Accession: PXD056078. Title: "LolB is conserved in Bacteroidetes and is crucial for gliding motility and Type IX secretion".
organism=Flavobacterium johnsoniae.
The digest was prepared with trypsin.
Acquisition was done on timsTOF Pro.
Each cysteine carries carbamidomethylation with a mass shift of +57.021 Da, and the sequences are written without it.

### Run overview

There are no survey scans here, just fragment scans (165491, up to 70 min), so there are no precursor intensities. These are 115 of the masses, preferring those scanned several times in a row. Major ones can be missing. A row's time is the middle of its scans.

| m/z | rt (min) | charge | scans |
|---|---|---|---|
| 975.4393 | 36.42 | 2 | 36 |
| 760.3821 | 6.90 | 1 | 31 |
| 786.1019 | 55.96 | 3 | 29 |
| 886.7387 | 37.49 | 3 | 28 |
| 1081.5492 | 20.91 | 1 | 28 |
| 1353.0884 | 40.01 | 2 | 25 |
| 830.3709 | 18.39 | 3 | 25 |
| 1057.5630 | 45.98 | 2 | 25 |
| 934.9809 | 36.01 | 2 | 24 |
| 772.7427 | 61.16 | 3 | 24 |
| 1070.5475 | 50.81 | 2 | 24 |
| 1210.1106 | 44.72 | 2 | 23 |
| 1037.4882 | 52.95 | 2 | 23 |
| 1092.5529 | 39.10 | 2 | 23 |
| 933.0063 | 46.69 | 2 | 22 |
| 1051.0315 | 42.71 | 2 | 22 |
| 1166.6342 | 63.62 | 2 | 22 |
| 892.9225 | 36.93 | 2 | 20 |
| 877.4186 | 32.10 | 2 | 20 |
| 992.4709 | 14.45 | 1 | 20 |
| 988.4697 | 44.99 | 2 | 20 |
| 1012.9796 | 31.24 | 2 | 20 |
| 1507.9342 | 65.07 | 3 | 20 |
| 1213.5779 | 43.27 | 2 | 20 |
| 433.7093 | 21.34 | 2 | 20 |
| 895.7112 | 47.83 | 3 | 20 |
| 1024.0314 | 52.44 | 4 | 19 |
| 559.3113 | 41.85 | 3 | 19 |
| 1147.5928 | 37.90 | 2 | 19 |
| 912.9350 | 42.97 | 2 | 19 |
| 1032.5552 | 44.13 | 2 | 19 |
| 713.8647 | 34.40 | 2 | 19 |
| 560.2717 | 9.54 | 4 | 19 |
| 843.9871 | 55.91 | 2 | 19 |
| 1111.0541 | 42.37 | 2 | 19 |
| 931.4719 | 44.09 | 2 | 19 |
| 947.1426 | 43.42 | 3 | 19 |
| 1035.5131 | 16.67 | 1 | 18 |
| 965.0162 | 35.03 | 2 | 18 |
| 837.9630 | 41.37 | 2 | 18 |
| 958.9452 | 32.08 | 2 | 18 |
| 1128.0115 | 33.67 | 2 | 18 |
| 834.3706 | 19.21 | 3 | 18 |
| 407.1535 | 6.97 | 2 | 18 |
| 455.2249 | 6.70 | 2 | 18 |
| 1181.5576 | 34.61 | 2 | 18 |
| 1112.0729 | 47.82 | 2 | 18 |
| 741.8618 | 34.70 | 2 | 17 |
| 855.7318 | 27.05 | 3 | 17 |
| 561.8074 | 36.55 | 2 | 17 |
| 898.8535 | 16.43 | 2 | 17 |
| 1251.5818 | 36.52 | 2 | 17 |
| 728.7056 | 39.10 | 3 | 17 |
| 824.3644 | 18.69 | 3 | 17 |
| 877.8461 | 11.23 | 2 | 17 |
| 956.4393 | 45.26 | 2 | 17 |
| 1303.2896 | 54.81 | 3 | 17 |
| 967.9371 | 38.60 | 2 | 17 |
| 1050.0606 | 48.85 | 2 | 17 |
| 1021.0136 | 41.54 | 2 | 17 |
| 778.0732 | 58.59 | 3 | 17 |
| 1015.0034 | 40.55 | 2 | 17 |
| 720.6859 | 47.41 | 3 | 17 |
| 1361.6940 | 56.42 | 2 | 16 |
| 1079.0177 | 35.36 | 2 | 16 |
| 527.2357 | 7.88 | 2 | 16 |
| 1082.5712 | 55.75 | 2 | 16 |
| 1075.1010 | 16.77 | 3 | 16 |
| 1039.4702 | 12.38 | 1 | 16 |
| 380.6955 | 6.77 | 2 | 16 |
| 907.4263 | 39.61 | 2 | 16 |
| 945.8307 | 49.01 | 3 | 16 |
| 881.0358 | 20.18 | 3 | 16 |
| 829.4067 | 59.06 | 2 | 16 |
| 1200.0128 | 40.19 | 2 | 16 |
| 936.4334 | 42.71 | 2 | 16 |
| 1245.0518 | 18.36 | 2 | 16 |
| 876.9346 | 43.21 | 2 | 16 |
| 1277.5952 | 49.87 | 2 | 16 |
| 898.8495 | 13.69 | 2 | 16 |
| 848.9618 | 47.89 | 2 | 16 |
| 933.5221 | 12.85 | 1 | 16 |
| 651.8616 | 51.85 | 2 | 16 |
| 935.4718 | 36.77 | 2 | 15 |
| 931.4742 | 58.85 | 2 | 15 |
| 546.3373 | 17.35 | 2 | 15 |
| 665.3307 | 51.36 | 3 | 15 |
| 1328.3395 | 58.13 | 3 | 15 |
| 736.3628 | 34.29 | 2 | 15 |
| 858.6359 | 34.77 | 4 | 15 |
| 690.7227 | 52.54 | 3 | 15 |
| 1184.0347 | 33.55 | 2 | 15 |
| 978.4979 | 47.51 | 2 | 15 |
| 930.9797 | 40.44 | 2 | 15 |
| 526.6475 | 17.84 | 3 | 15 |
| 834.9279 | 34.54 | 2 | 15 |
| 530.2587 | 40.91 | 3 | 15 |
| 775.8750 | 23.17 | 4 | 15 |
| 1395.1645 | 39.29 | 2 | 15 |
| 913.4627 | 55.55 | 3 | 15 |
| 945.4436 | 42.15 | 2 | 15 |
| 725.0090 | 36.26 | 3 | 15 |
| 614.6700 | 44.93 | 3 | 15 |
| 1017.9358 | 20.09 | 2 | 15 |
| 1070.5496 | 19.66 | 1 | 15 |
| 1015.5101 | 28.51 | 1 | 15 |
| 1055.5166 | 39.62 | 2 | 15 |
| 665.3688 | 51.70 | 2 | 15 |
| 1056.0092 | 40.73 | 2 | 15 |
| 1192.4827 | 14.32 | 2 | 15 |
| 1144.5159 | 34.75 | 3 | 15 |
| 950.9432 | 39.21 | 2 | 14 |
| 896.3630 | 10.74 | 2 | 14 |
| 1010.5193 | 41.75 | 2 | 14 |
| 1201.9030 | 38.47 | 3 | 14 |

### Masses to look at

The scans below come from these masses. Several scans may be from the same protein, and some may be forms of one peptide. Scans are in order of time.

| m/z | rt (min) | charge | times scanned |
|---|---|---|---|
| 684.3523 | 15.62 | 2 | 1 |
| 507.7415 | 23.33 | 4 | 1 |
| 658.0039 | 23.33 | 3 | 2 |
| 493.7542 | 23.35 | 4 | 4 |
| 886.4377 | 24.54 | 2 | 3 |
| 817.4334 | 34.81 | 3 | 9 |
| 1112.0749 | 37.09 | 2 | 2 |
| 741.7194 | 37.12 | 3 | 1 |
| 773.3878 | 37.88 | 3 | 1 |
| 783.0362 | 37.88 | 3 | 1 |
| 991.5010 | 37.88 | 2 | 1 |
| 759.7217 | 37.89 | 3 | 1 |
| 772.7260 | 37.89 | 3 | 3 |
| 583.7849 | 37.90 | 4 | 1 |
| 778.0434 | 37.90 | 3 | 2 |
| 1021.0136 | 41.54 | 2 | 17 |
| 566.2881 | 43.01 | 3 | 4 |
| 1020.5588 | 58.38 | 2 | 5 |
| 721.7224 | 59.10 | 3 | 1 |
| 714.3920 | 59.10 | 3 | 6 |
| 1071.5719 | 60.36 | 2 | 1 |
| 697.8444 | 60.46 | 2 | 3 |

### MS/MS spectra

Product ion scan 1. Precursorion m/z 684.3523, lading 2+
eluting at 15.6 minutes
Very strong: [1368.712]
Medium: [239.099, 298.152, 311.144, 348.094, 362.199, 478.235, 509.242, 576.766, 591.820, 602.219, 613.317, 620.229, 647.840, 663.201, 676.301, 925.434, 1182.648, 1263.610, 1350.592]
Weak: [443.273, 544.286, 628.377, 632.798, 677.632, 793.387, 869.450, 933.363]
Putative peptide: WKKGDYLDTNK
Confidence: 60%
Close rivals: none in contention
What each peak is: 298.152 = b2-17; 362.199 = y3; 443.273 = b3; 925.434 = y8

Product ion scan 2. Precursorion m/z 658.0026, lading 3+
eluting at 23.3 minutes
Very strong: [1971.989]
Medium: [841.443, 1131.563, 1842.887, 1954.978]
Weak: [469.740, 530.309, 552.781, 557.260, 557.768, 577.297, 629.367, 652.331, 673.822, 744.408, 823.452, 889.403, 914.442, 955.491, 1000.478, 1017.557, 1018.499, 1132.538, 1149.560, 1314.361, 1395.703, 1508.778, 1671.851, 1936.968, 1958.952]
Putative peptide: KGDYLDT[Dehydrated]NKNPDVNLGAR
Confidence: 50%
Close rivals: KGDYLD[Dehydrated]TNKNPDVNLGAR (confidence 35%)
Same sequence; the site is what is uncertain.
What each peak is for the first candidate: 469.740 = y9-17(2+); 530.309 = y5; 557.260 = b10-18(2+); 557.768 = b10-17(2+); 577.297 = b5; 629.367 = y6; 652.331 = parent-17(3+); 744.408 = y7; 823.452 = y8-18; 841.443 = y8; 889.403 = b8; 955.491 = y9; 1000.478 = b9-17; 1131.563 = b10; 1395.703 = y13; 1508.778 = y14; 1671.851 = y15; 1971.989 = parent

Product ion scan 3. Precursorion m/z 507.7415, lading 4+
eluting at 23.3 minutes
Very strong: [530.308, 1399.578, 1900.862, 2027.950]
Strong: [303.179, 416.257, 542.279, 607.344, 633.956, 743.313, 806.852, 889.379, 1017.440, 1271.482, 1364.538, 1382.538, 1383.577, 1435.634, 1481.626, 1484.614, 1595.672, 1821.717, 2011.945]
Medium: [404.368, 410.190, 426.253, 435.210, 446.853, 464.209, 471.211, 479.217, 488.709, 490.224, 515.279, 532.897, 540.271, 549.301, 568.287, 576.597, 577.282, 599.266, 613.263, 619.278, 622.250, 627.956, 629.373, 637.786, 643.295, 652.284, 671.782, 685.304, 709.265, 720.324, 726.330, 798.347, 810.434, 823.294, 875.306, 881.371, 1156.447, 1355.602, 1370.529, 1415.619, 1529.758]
Putative peptide: KGDYLDTNKNPDVNLGAR with a calcium ion in place of two protons (+37.947 Da) (unlocalised)
Confidence: 40%
Close rivals: none in contention
What each peak is: 303.179 = y3; 416.257 = y4; 464.209 = b4; 530.308 = y5; 576.597 = y15(3+); 629.373 = y6; 633.956 = y17(3+); 726.330 = y13(2+); 798.347 = b14-17(2+); 806.852 = b14(2+); 1382.538 = b12-17; 1399.578 = b12; 1481.626 = b13-17; 1595.672 = b14-17; 2027.950 = parent

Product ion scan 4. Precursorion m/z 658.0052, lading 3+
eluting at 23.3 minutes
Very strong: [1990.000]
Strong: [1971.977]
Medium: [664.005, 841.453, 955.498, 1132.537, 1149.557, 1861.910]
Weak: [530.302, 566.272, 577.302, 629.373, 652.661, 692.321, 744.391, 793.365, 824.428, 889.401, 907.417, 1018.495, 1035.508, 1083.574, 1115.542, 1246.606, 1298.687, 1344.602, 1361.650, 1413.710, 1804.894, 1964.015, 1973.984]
Putative peptide: no reliable match

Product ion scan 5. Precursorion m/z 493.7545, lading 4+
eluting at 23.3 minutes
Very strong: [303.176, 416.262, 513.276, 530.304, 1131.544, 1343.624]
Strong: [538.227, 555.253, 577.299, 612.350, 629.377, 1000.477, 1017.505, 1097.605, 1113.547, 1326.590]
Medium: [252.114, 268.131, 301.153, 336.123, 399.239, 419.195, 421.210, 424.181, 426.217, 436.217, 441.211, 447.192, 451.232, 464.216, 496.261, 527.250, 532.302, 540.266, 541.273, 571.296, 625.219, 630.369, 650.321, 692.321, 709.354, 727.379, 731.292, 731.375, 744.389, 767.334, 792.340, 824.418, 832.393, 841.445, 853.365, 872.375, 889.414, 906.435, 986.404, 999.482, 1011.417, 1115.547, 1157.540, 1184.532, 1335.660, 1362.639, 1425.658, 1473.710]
Putative peptide: KGDYLDT[Dehydrated]NKNPDVNLGAR
Confidence: 80%
Close rivals: KGDYLD[Dehydrated]TNKNPDVNLGAR (confidence 5%)
Same sequence; the site is what is uncertain.
What each peak is for the first candidate: 301.153 = b3; 303.176 = y3; 399.239 = y4-17; 416.262 = y4; 436.217 = a4; 441.211 = internal-DT[Dehydrated]NK; 447.192 = b4-17; 464.216 = b4; 513.276 = y5-17; 530.304 = y5; 577.299 = b5; 612.350 = y6-17; 629.377 = y6; 692.321 = b6; 727.379 = y7-17; 744.389 = y7; 824.418 = y8-17; 841.445 = y8; 872.375 = b8-17; 889.414 = b8; 999.482 = b9-18; 1000.477 = b9-17; 1017.505 = b9; 1113.547 = b10-18; 1131.544 = b10; 1326.590 = b12-17; 1343.624 = b12; 1425.658 = b13-17

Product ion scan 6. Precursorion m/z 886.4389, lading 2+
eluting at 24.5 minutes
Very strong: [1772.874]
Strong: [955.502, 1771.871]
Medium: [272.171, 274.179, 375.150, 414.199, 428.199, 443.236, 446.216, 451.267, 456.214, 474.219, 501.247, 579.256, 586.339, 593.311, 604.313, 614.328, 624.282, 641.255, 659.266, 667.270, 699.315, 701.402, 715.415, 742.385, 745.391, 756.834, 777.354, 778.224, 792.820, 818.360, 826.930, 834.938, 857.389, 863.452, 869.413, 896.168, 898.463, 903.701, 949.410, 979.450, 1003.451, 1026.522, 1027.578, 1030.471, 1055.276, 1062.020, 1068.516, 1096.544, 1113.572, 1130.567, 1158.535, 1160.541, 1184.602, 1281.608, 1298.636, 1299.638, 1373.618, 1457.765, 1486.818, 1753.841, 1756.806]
Putative peptide: TTDGVNASAGGVQINDPR
Confidence: 99%
Close rivals: none in contention
What each peak is: 272.171 = y2; 375.150 = b4; 456.214 = b5-18; 474.219 = b5; 501.247 = y4; 614.328 = y5; 742.385 = y6; 898.463 = y8; 955.502 = y9; 1026.522 = y10; 1030.471 = b12; 1096.544 = y11-17; 1113.572 = y11; 1158.535 = b13; 1184.602 = y12; 1281.608 = y13-17; 1298.636 = y13

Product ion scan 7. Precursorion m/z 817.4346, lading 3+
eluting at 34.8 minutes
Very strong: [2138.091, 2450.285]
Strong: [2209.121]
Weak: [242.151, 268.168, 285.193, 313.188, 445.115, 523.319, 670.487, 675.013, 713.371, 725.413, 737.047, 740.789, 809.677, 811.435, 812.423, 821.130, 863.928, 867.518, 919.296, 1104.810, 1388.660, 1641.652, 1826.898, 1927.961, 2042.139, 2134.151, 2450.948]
Putative peptide: AGIAPLTTDGVNASAGGVQINDPRR
Confidence: 60%
Close rivals: none in contention
What each peak is: 242.151 = b3; 285.193 = a4; 313.188 = b4; 523.319 = b6; 725.413 = b8; 737.047 = y22(3+); 811.435 = parent-18(3+); 1826.898 = y18; 1927.961 = y19; 2138.091 = y21; 2209.121 = y22

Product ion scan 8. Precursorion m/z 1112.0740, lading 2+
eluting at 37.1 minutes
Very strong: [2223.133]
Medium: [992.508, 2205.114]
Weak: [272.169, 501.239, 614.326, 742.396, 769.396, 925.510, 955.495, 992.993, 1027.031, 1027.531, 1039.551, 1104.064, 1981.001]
Against scan 6, the neutral mass is about 451.27 Da heavier. Shared peaks include that scan's y2, y4, y5, y6 and y9. Shifted by that mass: that scan's b5 to 925.510 (b10 here).
Putative peptide: GIAPLTTDGVNASAGGVQINDPR
Confidence: 90%
Close rivals: none in contention
What each peak is: 272.169 = y2; 501.239 = y4; 614.326 = y5; 742.396 = y6; 769.396 = b8; 925.510 = b10; 955.495 = y9; 1027.031 = y21(2+); 1027.531 = y21(2+) iso1; 1039.551 = b11; 2223.133 = parent

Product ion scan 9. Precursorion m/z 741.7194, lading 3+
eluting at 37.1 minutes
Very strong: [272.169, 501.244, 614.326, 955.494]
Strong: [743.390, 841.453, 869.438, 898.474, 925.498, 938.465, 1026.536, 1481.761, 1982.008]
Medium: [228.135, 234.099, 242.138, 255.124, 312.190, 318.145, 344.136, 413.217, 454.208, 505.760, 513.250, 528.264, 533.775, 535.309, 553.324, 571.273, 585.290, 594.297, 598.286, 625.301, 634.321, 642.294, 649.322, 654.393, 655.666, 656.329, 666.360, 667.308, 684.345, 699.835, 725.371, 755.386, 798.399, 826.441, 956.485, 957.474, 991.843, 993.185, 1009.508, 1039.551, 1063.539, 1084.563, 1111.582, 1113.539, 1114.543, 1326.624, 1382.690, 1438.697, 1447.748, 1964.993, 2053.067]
Same neutral mass as scan 8, at another charge and at about the same time. Recurring here: that scan's b10, b11, y2, y4, y5 and y9.
Putative peptide: GIAPLTTDGVNASAGGVQINDPR
Confidence: 99%
Close rivals: none in contention
What each peak is: 228.135 = internal-VQ; 272.169 = y2; 312.190 = internal-PLT; 501.244 = y4; 528.264 = internal-PLTTD; 553.324 = b6; 585.290 = internal-PLTTDG; 614.326 = y5; 654.393 = b7; 725.371 = y6-17; 826.441 = b9; 841.453 = y7; 898.474 = y8; 925.498 = b10; 938.465 = y9-17; 955.494 = y9; 1009.508 = y10-17; 1026.536 = y10; 1039.551 = b11; 1382.690 = b16; 1481.761 = b17; 1964.993 = y20-17; 1982.008 = y20; 2053.067 = y21

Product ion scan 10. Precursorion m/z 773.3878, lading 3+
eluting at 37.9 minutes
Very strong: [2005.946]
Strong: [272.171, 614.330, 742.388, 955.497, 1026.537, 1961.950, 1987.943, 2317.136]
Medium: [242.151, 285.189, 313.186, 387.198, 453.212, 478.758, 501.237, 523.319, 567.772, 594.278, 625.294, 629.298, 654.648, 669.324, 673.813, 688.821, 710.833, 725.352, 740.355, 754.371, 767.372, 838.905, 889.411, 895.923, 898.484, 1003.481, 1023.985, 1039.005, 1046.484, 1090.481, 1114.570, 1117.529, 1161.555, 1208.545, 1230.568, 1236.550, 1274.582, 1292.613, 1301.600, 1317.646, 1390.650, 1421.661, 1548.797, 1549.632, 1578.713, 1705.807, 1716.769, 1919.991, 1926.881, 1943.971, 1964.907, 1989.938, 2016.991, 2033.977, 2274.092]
Putative peptide: no reliable match

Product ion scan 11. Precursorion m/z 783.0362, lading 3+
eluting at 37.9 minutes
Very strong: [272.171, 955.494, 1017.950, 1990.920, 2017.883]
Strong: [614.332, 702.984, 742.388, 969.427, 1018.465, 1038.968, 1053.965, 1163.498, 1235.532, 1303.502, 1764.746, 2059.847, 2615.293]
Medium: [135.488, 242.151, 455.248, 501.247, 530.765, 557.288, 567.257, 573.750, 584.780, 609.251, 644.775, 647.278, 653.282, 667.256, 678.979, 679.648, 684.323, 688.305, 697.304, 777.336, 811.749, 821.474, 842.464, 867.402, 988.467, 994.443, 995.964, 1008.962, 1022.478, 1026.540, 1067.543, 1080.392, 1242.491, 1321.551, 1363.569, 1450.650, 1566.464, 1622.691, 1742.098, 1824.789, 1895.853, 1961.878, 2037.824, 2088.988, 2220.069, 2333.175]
Compared with scan 9, this peptide measures about 123.95 Da heavier. The peaks in common include scan 9's y2, y4, y5, y9 and y10. Shifted by that mass: scan 9's b11 to 1163.498 (b12 here).
Putative peptide: AGIAPLTTDGVNASAGGVQINDPR, carrying an iron(III) ion in place of three protons (+52.911 Da) at an undetermined site
Confidence: 90%
Close rivals: none in contention
What each peak is: 242.151 = b3; 272.171 = y2; 501.247 = y4; 557.288 = y11(2+); 614.332 = y5; 742.388 = y6; 955.494 = y9; 969.427 = y19(2+); 1008.962 = y20-18(2+); 1017.950 = y20(2+); 1026.540 = y10; 1163.498 = b12; 1321.551 = b14; 1622.691 = y16; 1824.789 = y18; 2017.883 = y20-17

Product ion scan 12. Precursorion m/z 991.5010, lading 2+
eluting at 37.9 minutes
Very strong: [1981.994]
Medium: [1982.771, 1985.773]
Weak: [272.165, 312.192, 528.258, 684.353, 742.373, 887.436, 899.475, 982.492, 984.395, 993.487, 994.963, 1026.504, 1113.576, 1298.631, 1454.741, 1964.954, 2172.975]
Against scan 6, this peptide measures about 210.12 Da heavier. The peaks in common include scan 6's y6, y11 and y13. Shifted by that mass: scan 6's b5 to 684.353 (b7 here).
Putative peptide: PLTTDGVNASAGGVQINDPR
Confidence: 90%
Close rivals: none in contention
What each peak is: 312.192 = b3; 528.258 = b5; 684.353 = b7; 742.373 = y6; 982.492 = parent-18(2+); 1113.576 = y11; 1298.631 = y13; 1454.741 = y15; 1981.994 = parent

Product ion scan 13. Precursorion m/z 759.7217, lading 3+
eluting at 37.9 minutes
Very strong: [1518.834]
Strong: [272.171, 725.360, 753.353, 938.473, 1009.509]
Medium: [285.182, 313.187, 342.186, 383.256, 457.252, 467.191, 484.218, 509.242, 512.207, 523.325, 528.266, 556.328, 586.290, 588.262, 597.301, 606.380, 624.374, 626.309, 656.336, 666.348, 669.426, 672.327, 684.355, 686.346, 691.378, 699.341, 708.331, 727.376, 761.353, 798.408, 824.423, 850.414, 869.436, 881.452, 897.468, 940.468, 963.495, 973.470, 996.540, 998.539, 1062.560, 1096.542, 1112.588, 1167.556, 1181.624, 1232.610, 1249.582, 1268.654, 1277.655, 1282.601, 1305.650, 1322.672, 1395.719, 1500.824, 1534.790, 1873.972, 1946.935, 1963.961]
Putative peptide: AGIAPLTTDGVNASAGGVQIN[Ammonia-loss]DPR
Confidence: 75%
Close rivals: none in contention
What each peak is: 272.171 = y2; 313.187 = b4; 467.191 = y4-17; 484.218 = y4; 523.325 = b6; 528.266 = internal-PLTTD; 597.301 = y5; 624.374 = b7; 708.331 = y6-17; 725.360 = y6; 824.423 = y7; 881.452 = y8; 897.468 = b10; 938.473 = y9; 996.540 = b11; 1009.509 = y10; 1096.542 = y11; 1181.624 = b13; 1268.654 = b14; 1322.672 = b15-17; 1534.790 = b18-18

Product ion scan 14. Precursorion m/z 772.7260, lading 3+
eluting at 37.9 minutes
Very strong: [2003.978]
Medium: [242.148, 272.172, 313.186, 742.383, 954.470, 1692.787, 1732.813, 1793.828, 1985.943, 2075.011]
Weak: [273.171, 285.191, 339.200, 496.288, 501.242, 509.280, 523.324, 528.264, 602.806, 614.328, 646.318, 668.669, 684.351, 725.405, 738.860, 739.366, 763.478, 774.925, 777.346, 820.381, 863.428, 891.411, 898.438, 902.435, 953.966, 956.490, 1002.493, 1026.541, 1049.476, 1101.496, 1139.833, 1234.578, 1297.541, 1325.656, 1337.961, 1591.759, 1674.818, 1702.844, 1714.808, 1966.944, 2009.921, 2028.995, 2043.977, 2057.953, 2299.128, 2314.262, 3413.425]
Putative peptide: AGIAPLTTDGVNASAGGVQINDPR and a sodium ion in place of a proton (+21.982 Da), position not fixed by the fragments
Confidence: 40%
Close rivals: none in contention
What each peak is: 242.148 = b3; 272.172 = y2; 285.191 = a4; 313.186 = b4; 339.200 = internal-GIAP; 501.242 = y4; 523.324 = b6; 614.328 = y5; 742.383 = y6; 953.966 = y19(2+); 1002.493 = y20(2+); 1026.541 = y10; 1591.759 = y16; 1692.787 = y17; 1702.844 = b19; 1793.828 = y18; 1985.943 = y20-18; 2003.978 = y20; 2057.953 = y21-17; 2075.011 = y21

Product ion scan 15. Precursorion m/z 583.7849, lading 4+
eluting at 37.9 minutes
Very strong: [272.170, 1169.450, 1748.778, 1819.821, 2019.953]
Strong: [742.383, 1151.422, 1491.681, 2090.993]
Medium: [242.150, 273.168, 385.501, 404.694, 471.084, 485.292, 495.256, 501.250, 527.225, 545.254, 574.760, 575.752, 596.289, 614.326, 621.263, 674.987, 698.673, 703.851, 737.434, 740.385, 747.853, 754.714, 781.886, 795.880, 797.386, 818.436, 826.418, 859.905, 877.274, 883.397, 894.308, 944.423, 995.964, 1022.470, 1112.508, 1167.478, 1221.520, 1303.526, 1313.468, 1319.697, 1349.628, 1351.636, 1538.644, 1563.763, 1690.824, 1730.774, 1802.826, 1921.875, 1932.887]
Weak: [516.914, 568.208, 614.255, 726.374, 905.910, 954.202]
Putative peptide: AGIAPLTTDGVNASAGGVQINDPR with a calcium ion in place of two protons (+37.947 Da) (unlocalised)
Confidence: 40%
Close rivals: none in contention
What each peak is: 242.150 = b3; 272.170 = y2; 501.250 = y4; 614.326 = y5; 742.383 = y6; 1491.681 = b17; 2019.953 = y20; 2090.993 = y21

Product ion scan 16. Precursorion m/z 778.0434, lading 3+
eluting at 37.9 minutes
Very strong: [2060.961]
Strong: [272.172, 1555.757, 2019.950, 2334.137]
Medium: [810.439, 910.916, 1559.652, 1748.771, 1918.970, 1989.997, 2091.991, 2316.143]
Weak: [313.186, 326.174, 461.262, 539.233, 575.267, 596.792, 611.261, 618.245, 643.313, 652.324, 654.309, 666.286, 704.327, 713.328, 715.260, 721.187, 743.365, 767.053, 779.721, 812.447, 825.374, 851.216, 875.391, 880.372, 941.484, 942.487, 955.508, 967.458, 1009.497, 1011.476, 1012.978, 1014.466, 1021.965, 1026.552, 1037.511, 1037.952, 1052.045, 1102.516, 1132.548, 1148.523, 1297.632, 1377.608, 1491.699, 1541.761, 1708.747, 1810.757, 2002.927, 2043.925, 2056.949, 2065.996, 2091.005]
Putative peptide: no reliable match

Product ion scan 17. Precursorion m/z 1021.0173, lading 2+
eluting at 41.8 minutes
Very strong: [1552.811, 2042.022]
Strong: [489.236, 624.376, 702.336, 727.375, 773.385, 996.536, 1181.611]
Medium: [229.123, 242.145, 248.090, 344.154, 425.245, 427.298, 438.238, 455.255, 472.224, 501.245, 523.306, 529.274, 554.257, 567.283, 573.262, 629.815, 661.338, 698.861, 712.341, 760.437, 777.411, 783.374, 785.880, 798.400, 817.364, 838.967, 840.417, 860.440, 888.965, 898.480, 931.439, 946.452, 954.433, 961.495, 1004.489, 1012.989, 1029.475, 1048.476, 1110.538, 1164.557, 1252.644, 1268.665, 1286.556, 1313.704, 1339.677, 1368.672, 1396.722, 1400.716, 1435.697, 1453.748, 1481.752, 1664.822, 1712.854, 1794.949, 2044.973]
Putative peptide: AGIAPLTTDGVNASAGGVQIND
Confidence: 90%
Close rivals: none in contention
What each peak is: 248.090 = y2; 344.154 = y3-17; 489.236 = y4; 624.376 = b7; 702.336 = y7; 773.385 = y8; 931.439 = y10; 996.536 = b11; 1181.611 = b13; 1268.665 = b14; 1339.677 = b15; 1396.722 = b16; 1435.697 = b17-18; 1453.748 = b17; 1552.811 = b18

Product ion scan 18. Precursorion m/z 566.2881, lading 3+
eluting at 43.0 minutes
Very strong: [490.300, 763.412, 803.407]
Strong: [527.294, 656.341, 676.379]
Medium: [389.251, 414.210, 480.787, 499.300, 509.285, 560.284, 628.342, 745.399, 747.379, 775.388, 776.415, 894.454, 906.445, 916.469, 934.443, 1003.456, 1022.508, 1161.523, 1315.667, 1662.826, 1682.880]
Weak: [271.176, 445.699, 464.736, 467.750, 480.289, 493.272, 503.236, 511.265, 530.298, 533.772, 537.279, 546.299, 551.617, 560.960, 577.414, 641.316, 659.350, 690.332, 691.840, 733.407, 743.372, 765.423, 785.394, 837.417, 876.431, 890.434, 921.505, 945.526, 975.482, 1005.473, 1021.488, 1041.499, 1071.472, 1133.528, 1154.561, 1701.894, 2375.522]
Putative peptide: ERQIEFMSWTTLR
Confidence: 99%
Close rivals: none in contention
What each peak is: 271.176 = y2-17; 389.251 = y3; 414.210 = b3; 490.300 = y4; 499.300 = a4; 509.285 = b4-18; 527.294 = b4; 560.284 = parent-18(3+); 628.342 = a5; 656.341 = b5; 659.350 = y5-17; 676.379 = y5; 745.399 = y6-18; 763.412 = y6; 785.394 = b6-18; 803.407 = b6; 894.454 = y7; 934.443 = b7; 1021.488 = b8

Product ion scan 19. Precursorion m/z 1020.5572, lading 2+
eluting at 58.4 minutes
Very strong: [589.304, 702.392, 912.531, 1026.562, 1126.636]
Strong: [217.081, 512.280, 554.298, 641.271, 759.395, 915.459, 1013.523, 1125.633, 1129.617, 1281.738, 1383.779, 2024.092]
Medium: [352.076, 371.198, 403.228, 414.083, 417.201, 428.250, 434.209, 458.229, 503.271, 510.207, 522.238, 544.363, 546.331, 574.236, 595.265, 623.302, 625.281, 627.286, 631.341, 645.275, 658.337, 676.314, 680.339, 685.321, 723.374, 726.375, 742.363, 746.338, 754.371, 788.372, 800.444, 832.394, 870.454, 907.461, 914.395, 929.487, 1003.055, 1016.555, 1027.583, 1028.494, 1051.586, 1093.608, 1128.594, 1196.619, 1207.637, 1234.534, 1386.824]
Putative peptide: SSLEQLTGVVNPLIWEVR
Confidence: 99%
Close rivals: none in contention
What each peak is: 403.228 = y3; 417.201 = b4; 589.304 = y4; 658.337 = b6; 702.392 = y5; 742.363 = b7-17; 759.395 = b7; 912.531 = y7; 1026.562 = y8; 1125.633 = y9; 1128.594 = b11; 1207.637 = b12-18; 1281.738 = y11

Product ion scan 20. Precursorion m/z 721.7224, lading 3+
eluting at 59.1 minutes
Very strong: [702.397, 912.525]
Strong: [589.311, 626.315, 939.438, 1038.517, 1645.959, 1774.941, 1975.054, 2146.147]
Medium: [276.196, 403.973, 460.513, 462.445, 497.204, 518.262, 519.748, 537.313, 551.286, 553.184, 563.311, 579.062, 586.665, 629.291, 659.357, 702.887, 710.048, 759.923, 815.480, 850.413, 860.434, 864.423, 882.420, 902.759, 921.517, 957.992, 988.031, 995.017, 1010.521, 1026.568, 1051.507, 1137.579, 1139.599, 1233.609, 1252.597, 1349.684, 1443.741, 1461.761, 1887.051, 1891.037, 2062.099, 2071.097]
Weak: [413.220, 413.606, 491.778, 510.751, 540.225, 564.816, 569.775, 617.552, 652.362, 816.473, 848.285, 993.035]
Against scan 19, the neutral mass is about 123.05 Da heavier. Recurring here: that scan's y4, y5, y7 and y8. Shifted by that mass: scan 19's b7 to 882.420 (b8 here).
Putative peptide: TSSLEQLTGVVNPLIWEVR and a sodium ion in place of a proton (+21.982 Da), position not fixed by the fragments
Confidence: 90%
Close rivals: none in contention
What each peak is: 540.225 = b5; 589.311 = y4; 702.397 = y5; 815.480 = y6; 864.423 = b8-18; 882.420 = b8; 912.525 = y7; 939.438 = b9; 988.031 = y17(2+); 1010.521 = a10; 1026.568 = y8; 1038.517 = b10; 1137.579 = b11; 1233.609 = b12-18; 1443.741 = b14-18; 1461.761 = b14; 1774.941 = y15; 1975.054 = y17; 2062.099 = y18

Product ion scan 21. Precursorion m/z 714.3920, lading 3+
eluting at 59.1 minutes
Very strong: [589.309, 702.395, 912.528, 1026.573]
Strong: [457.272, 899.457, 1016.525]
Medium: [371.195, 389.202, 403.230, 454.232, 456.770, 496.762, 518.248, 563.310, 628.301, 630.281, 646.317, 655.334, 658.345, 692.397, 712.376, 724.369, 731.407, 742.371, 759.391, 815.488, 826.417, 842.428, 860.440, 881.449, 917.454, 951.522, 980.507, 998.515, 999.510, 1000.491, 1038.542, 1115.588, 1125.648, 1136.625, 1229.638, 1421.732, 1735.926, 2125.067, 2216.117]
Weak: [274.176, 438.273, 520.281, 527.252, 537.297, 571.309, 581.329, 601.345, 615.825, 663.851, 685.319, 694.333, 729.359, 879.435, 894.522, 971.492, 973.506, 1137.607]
Against scan 20, the neutral mass is about 21.99 Da lighter. Recurring here: scan 20's y4, y5, y6, y7 and y8. Shifted by that mass: scan 20's b8 to 860.440, b9 to 917.454, b10 to 1016.525, b11 to 1115.588.
Putative peptide: TSSLEQLTGVVNPLIWEVR
Confidence: 99%
Close rivals: none in contention
What each peak is: 371.195 = b4-18; 389.202 = b4; 403.230 = y3; 438.273 = internal-NPLI; 456.770 = y7(2+); 518.248 = b5; 571.309 = y4-18; 589.309 = y4; 628.301 = b6-18; 646.317 = b6; 702.395 = y5; 742.371 = b7-17; 759.391 = b7; 815.488 = y6; 842.428 = b8-18; 860.440 = b8; 894.522 = y7-18; 899.457 = b9-18; 912.528 = y7; 917.454 = b9; 998.515 = b10-18; 999.510 = b10-17; 1016.525 = b10; 1026.573 = y8; 1115.588 = b11; 1125.648 = y9; 1229.638 = b12; 1735.926 = y15-17

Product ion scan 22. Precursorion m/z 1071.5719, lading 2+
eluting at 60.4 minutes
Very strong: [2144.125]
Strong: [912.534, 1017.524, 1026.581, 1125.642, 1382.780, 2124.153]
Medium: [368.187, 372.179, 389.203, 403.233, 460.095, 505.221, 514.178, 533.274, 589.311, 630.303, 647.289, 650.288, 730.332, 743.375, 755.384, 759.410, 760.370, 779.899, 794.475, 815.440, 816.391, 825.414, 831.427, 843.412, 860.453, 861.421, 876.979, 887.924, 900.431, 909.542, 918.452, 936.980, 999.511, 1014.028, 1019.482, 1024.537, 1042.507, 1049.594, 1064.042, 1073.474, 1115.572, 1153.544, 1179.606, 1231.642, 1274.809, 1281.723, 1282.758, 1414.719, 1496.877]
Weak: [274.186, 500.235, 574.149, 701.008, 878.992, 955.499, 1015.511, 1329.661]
Compared with scan 21, the neutral mass is about 0.98 Da heavier. Shared peaks include scan 21's b4, y3, y4, y7, y8 and y9. Moved by the same mass: that scan's b6 to 647.289, b7 to 760.370, b8 to 861.421.
Putative peptide: TSSLEQ[Deamidated]LTGVVNPLIWEVR
Confidence: 98%
Close rivals: none in contention
What each peak is: 274.186 = y2; 372.179 = internal-LEQ[Deamidated]; 389.203 = b4; 403.233 = y3; 500.235 = b5-18; 589.311 = y4; 647.289 = b6; 760.370 = b7; 843.412 = b8-18; 861.421 = b8; 900.431 = b9-18; 912.534 = y7; 918.452 = b9; 999.511 = b10-18; 1017.524 = b10; 1026.581 = y8; 1125.642 = y9; 1281.723 = y11; 1382.780 = y12

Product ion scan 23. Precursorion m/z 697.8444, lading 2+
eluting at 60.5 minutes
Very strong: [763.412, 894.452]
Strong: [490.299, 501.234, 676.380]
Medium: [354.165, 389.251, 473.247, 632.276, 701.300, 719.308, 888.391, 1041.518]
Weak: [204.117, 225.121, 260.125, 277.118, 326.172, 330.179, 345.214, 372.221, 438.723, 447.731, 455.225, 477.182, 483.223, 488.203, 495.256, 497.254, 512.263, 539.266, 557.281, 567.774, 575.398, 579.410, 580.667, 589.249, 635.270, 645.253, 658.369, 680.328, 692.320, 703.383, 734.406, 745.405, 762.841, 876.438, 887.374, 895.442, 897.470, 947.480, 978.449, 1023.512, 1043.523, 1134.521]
Compared with scan 18, the neutral mass is about 302.17 Da lighter. The peaks in common include that scan's y3, y4, y5, y6 and y7. Shifted by that mass: scan 18's b4 to 225.121 (b2 here), b5 to 354.165 (b3 here), b6 to 501.234 (b4 here), b7 to 632.276 (b5 here), b8 to 719.308 (b6 here).
Putative peptide: [Gln->pyro-Glu]-QIEFMSWTTLR
Confidence: 99%
Close rivals: none in contention
What each peak is: 225.121 = b2; 277.118 = internal-EF; 326.172 = a3; 330.179 = y5-17(2+); 354.165 = b3; 372.221 = y3-17; 389.251 = y3; 438.723 = y7-18(2+); 447.731 = y7(2+); 483.223 = b4-18; 490.299 = y4; 501.234 = b4; 512.263 = y8-18(2+); 632.276 = b5; 658.369 = y5-18; 676.380 = y5; 701.300 = b6-18; 719.308 = b6; 745.405 = y6-18; 763.412 = y6; 876.438 = y7-18; 887.374 = b7-18; 894.452 = y7; 1023.512 = y8-18; 1041.518 = y8

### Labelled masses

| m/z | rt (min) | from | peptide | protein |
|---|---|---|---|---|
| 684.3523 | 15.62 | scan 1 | WKKGDYLDTNK (uncertain) | RagB/SusD domain protein (A5FAF6), if the peptide is right |
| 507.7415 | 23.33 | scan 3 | KGDYLDTNKNPDVNLGAR + a calcium ion in place of two protons (+37.947 Da) (site open) (only a guess) | RagB/SusD domain protein (A5FAF6), if the peptide is right |
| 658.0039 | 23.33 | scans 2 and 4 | KGDYLDT[Dehydrated]NKNPDVNLGAR (site uncertain) | RagB/SusD domain protein (A5FAF6) |
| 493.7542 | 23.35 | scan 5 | KGDYLDT[Dehydrated]NKNPDVNLGAR (site uncertain) | RagB/SusD domain protein (A5FAF6) |
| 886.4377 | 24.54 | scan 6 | TTDGVNASAGGVQINDPR | RagB/SusD domain protein (A5FAF6) |
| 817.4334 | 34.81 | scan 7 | AGIAPLTTDGVNASAGGVQINDPRR (uncertain) | RagB/SusD domain protein (A5FAF6), if the peptide is right |
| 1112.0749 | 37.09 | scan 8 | GIAPLTTDGVNASAGGVQINDPR | RagB/SusD domain protein (A5FAF6) |
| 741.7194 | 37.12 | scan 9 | GIAPLTTDGVNASAGGVQINDPR | RagB/SusD domain protein (A5FAF6) |
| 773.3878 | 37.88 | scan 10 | not assigned | - |
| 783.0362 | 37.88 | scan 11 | AGIAPLTTDGVNASAGGVQINDPR with an iron(III) ion in place of three protons (+52.911 Da) (unlocalised) | RagB/SusD domain protein (A5FAF6) |
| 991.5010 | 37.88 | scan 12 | PLTTDGVNASAGGVQINDPR | RagB/SusD domain protein (A5FAF6) |
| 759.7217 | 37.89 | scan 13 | AGIAPLTTDGVNASAGGVQIN[Ammonia-loss]DPR (uncertain) | RagB/SusD domain protein (A5FAF6), if the peptide is right |
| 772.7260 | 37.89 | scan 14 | AGIAPLTTDGVNASAGGVQINDPR with a sodium ion in place of a proton (+21.982 Da) (unlocalised) (only a guess) | RagB/SusD domain protein (A5FAF6), if the peptide is right |
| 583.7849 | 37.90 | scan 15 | AGIAPLTTDGVNASAGGVQINDPR with a calcium ion in place of two protons (+37.947 Da) (unlocalised) (only a guess) | RagB/SusD domain protein (A5FAF6), if the peptide is right |
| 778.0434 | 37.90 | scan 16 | not assigned | - |
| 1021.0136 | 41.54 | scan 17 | AGIAPLTTDGVNASAGGVQIND | RagB/SusD domain protein (A5FAF6) |
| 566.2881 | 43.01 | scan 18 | ERQIEFMSWTTLR | RagB/SusD domain protein (A5FAF6) |
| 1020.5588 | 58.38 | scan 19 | SSLEQLTGVVNPLIWEVR | RagB/SusD domain protein (A5FAF6) |
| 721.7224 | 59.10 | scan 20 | TSSLEQLTGVVNPLIWEVR plus a sodium ion in place of a proton (+21.982 Da), site not determined | RagB/SusD domain protein (A5FAF6) |
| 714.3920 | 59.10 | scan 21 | TSSLEQLTGVVNPLIWEVR | RagB/SusD domain protein (A5FAF6) |
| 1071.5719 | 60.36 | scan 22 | TSSLEQ[Deamidated]LTGVVNPLIWEVR | RagB/SusD domain protein (A5FAF6) |
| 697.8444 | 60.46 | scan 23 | [Gln->pyro-Glu]-QIEFMSWTTLR | RagB/SusD domain protein (A5FAF6) |

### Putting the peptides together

- Scans 2, 5, 6, 8, 9, 11, 12, 17, 18, 19, 20, 21, 22 and 23: 10 peptides of RagB/SusD domain protein (Fjoh_4815, A5FAF6). These scans cover residues 437-460, 462-480, 482-494 and 503-520 of its 577 residues. Scans 1, 3, 7, 13, 14 and 15 may belong here too.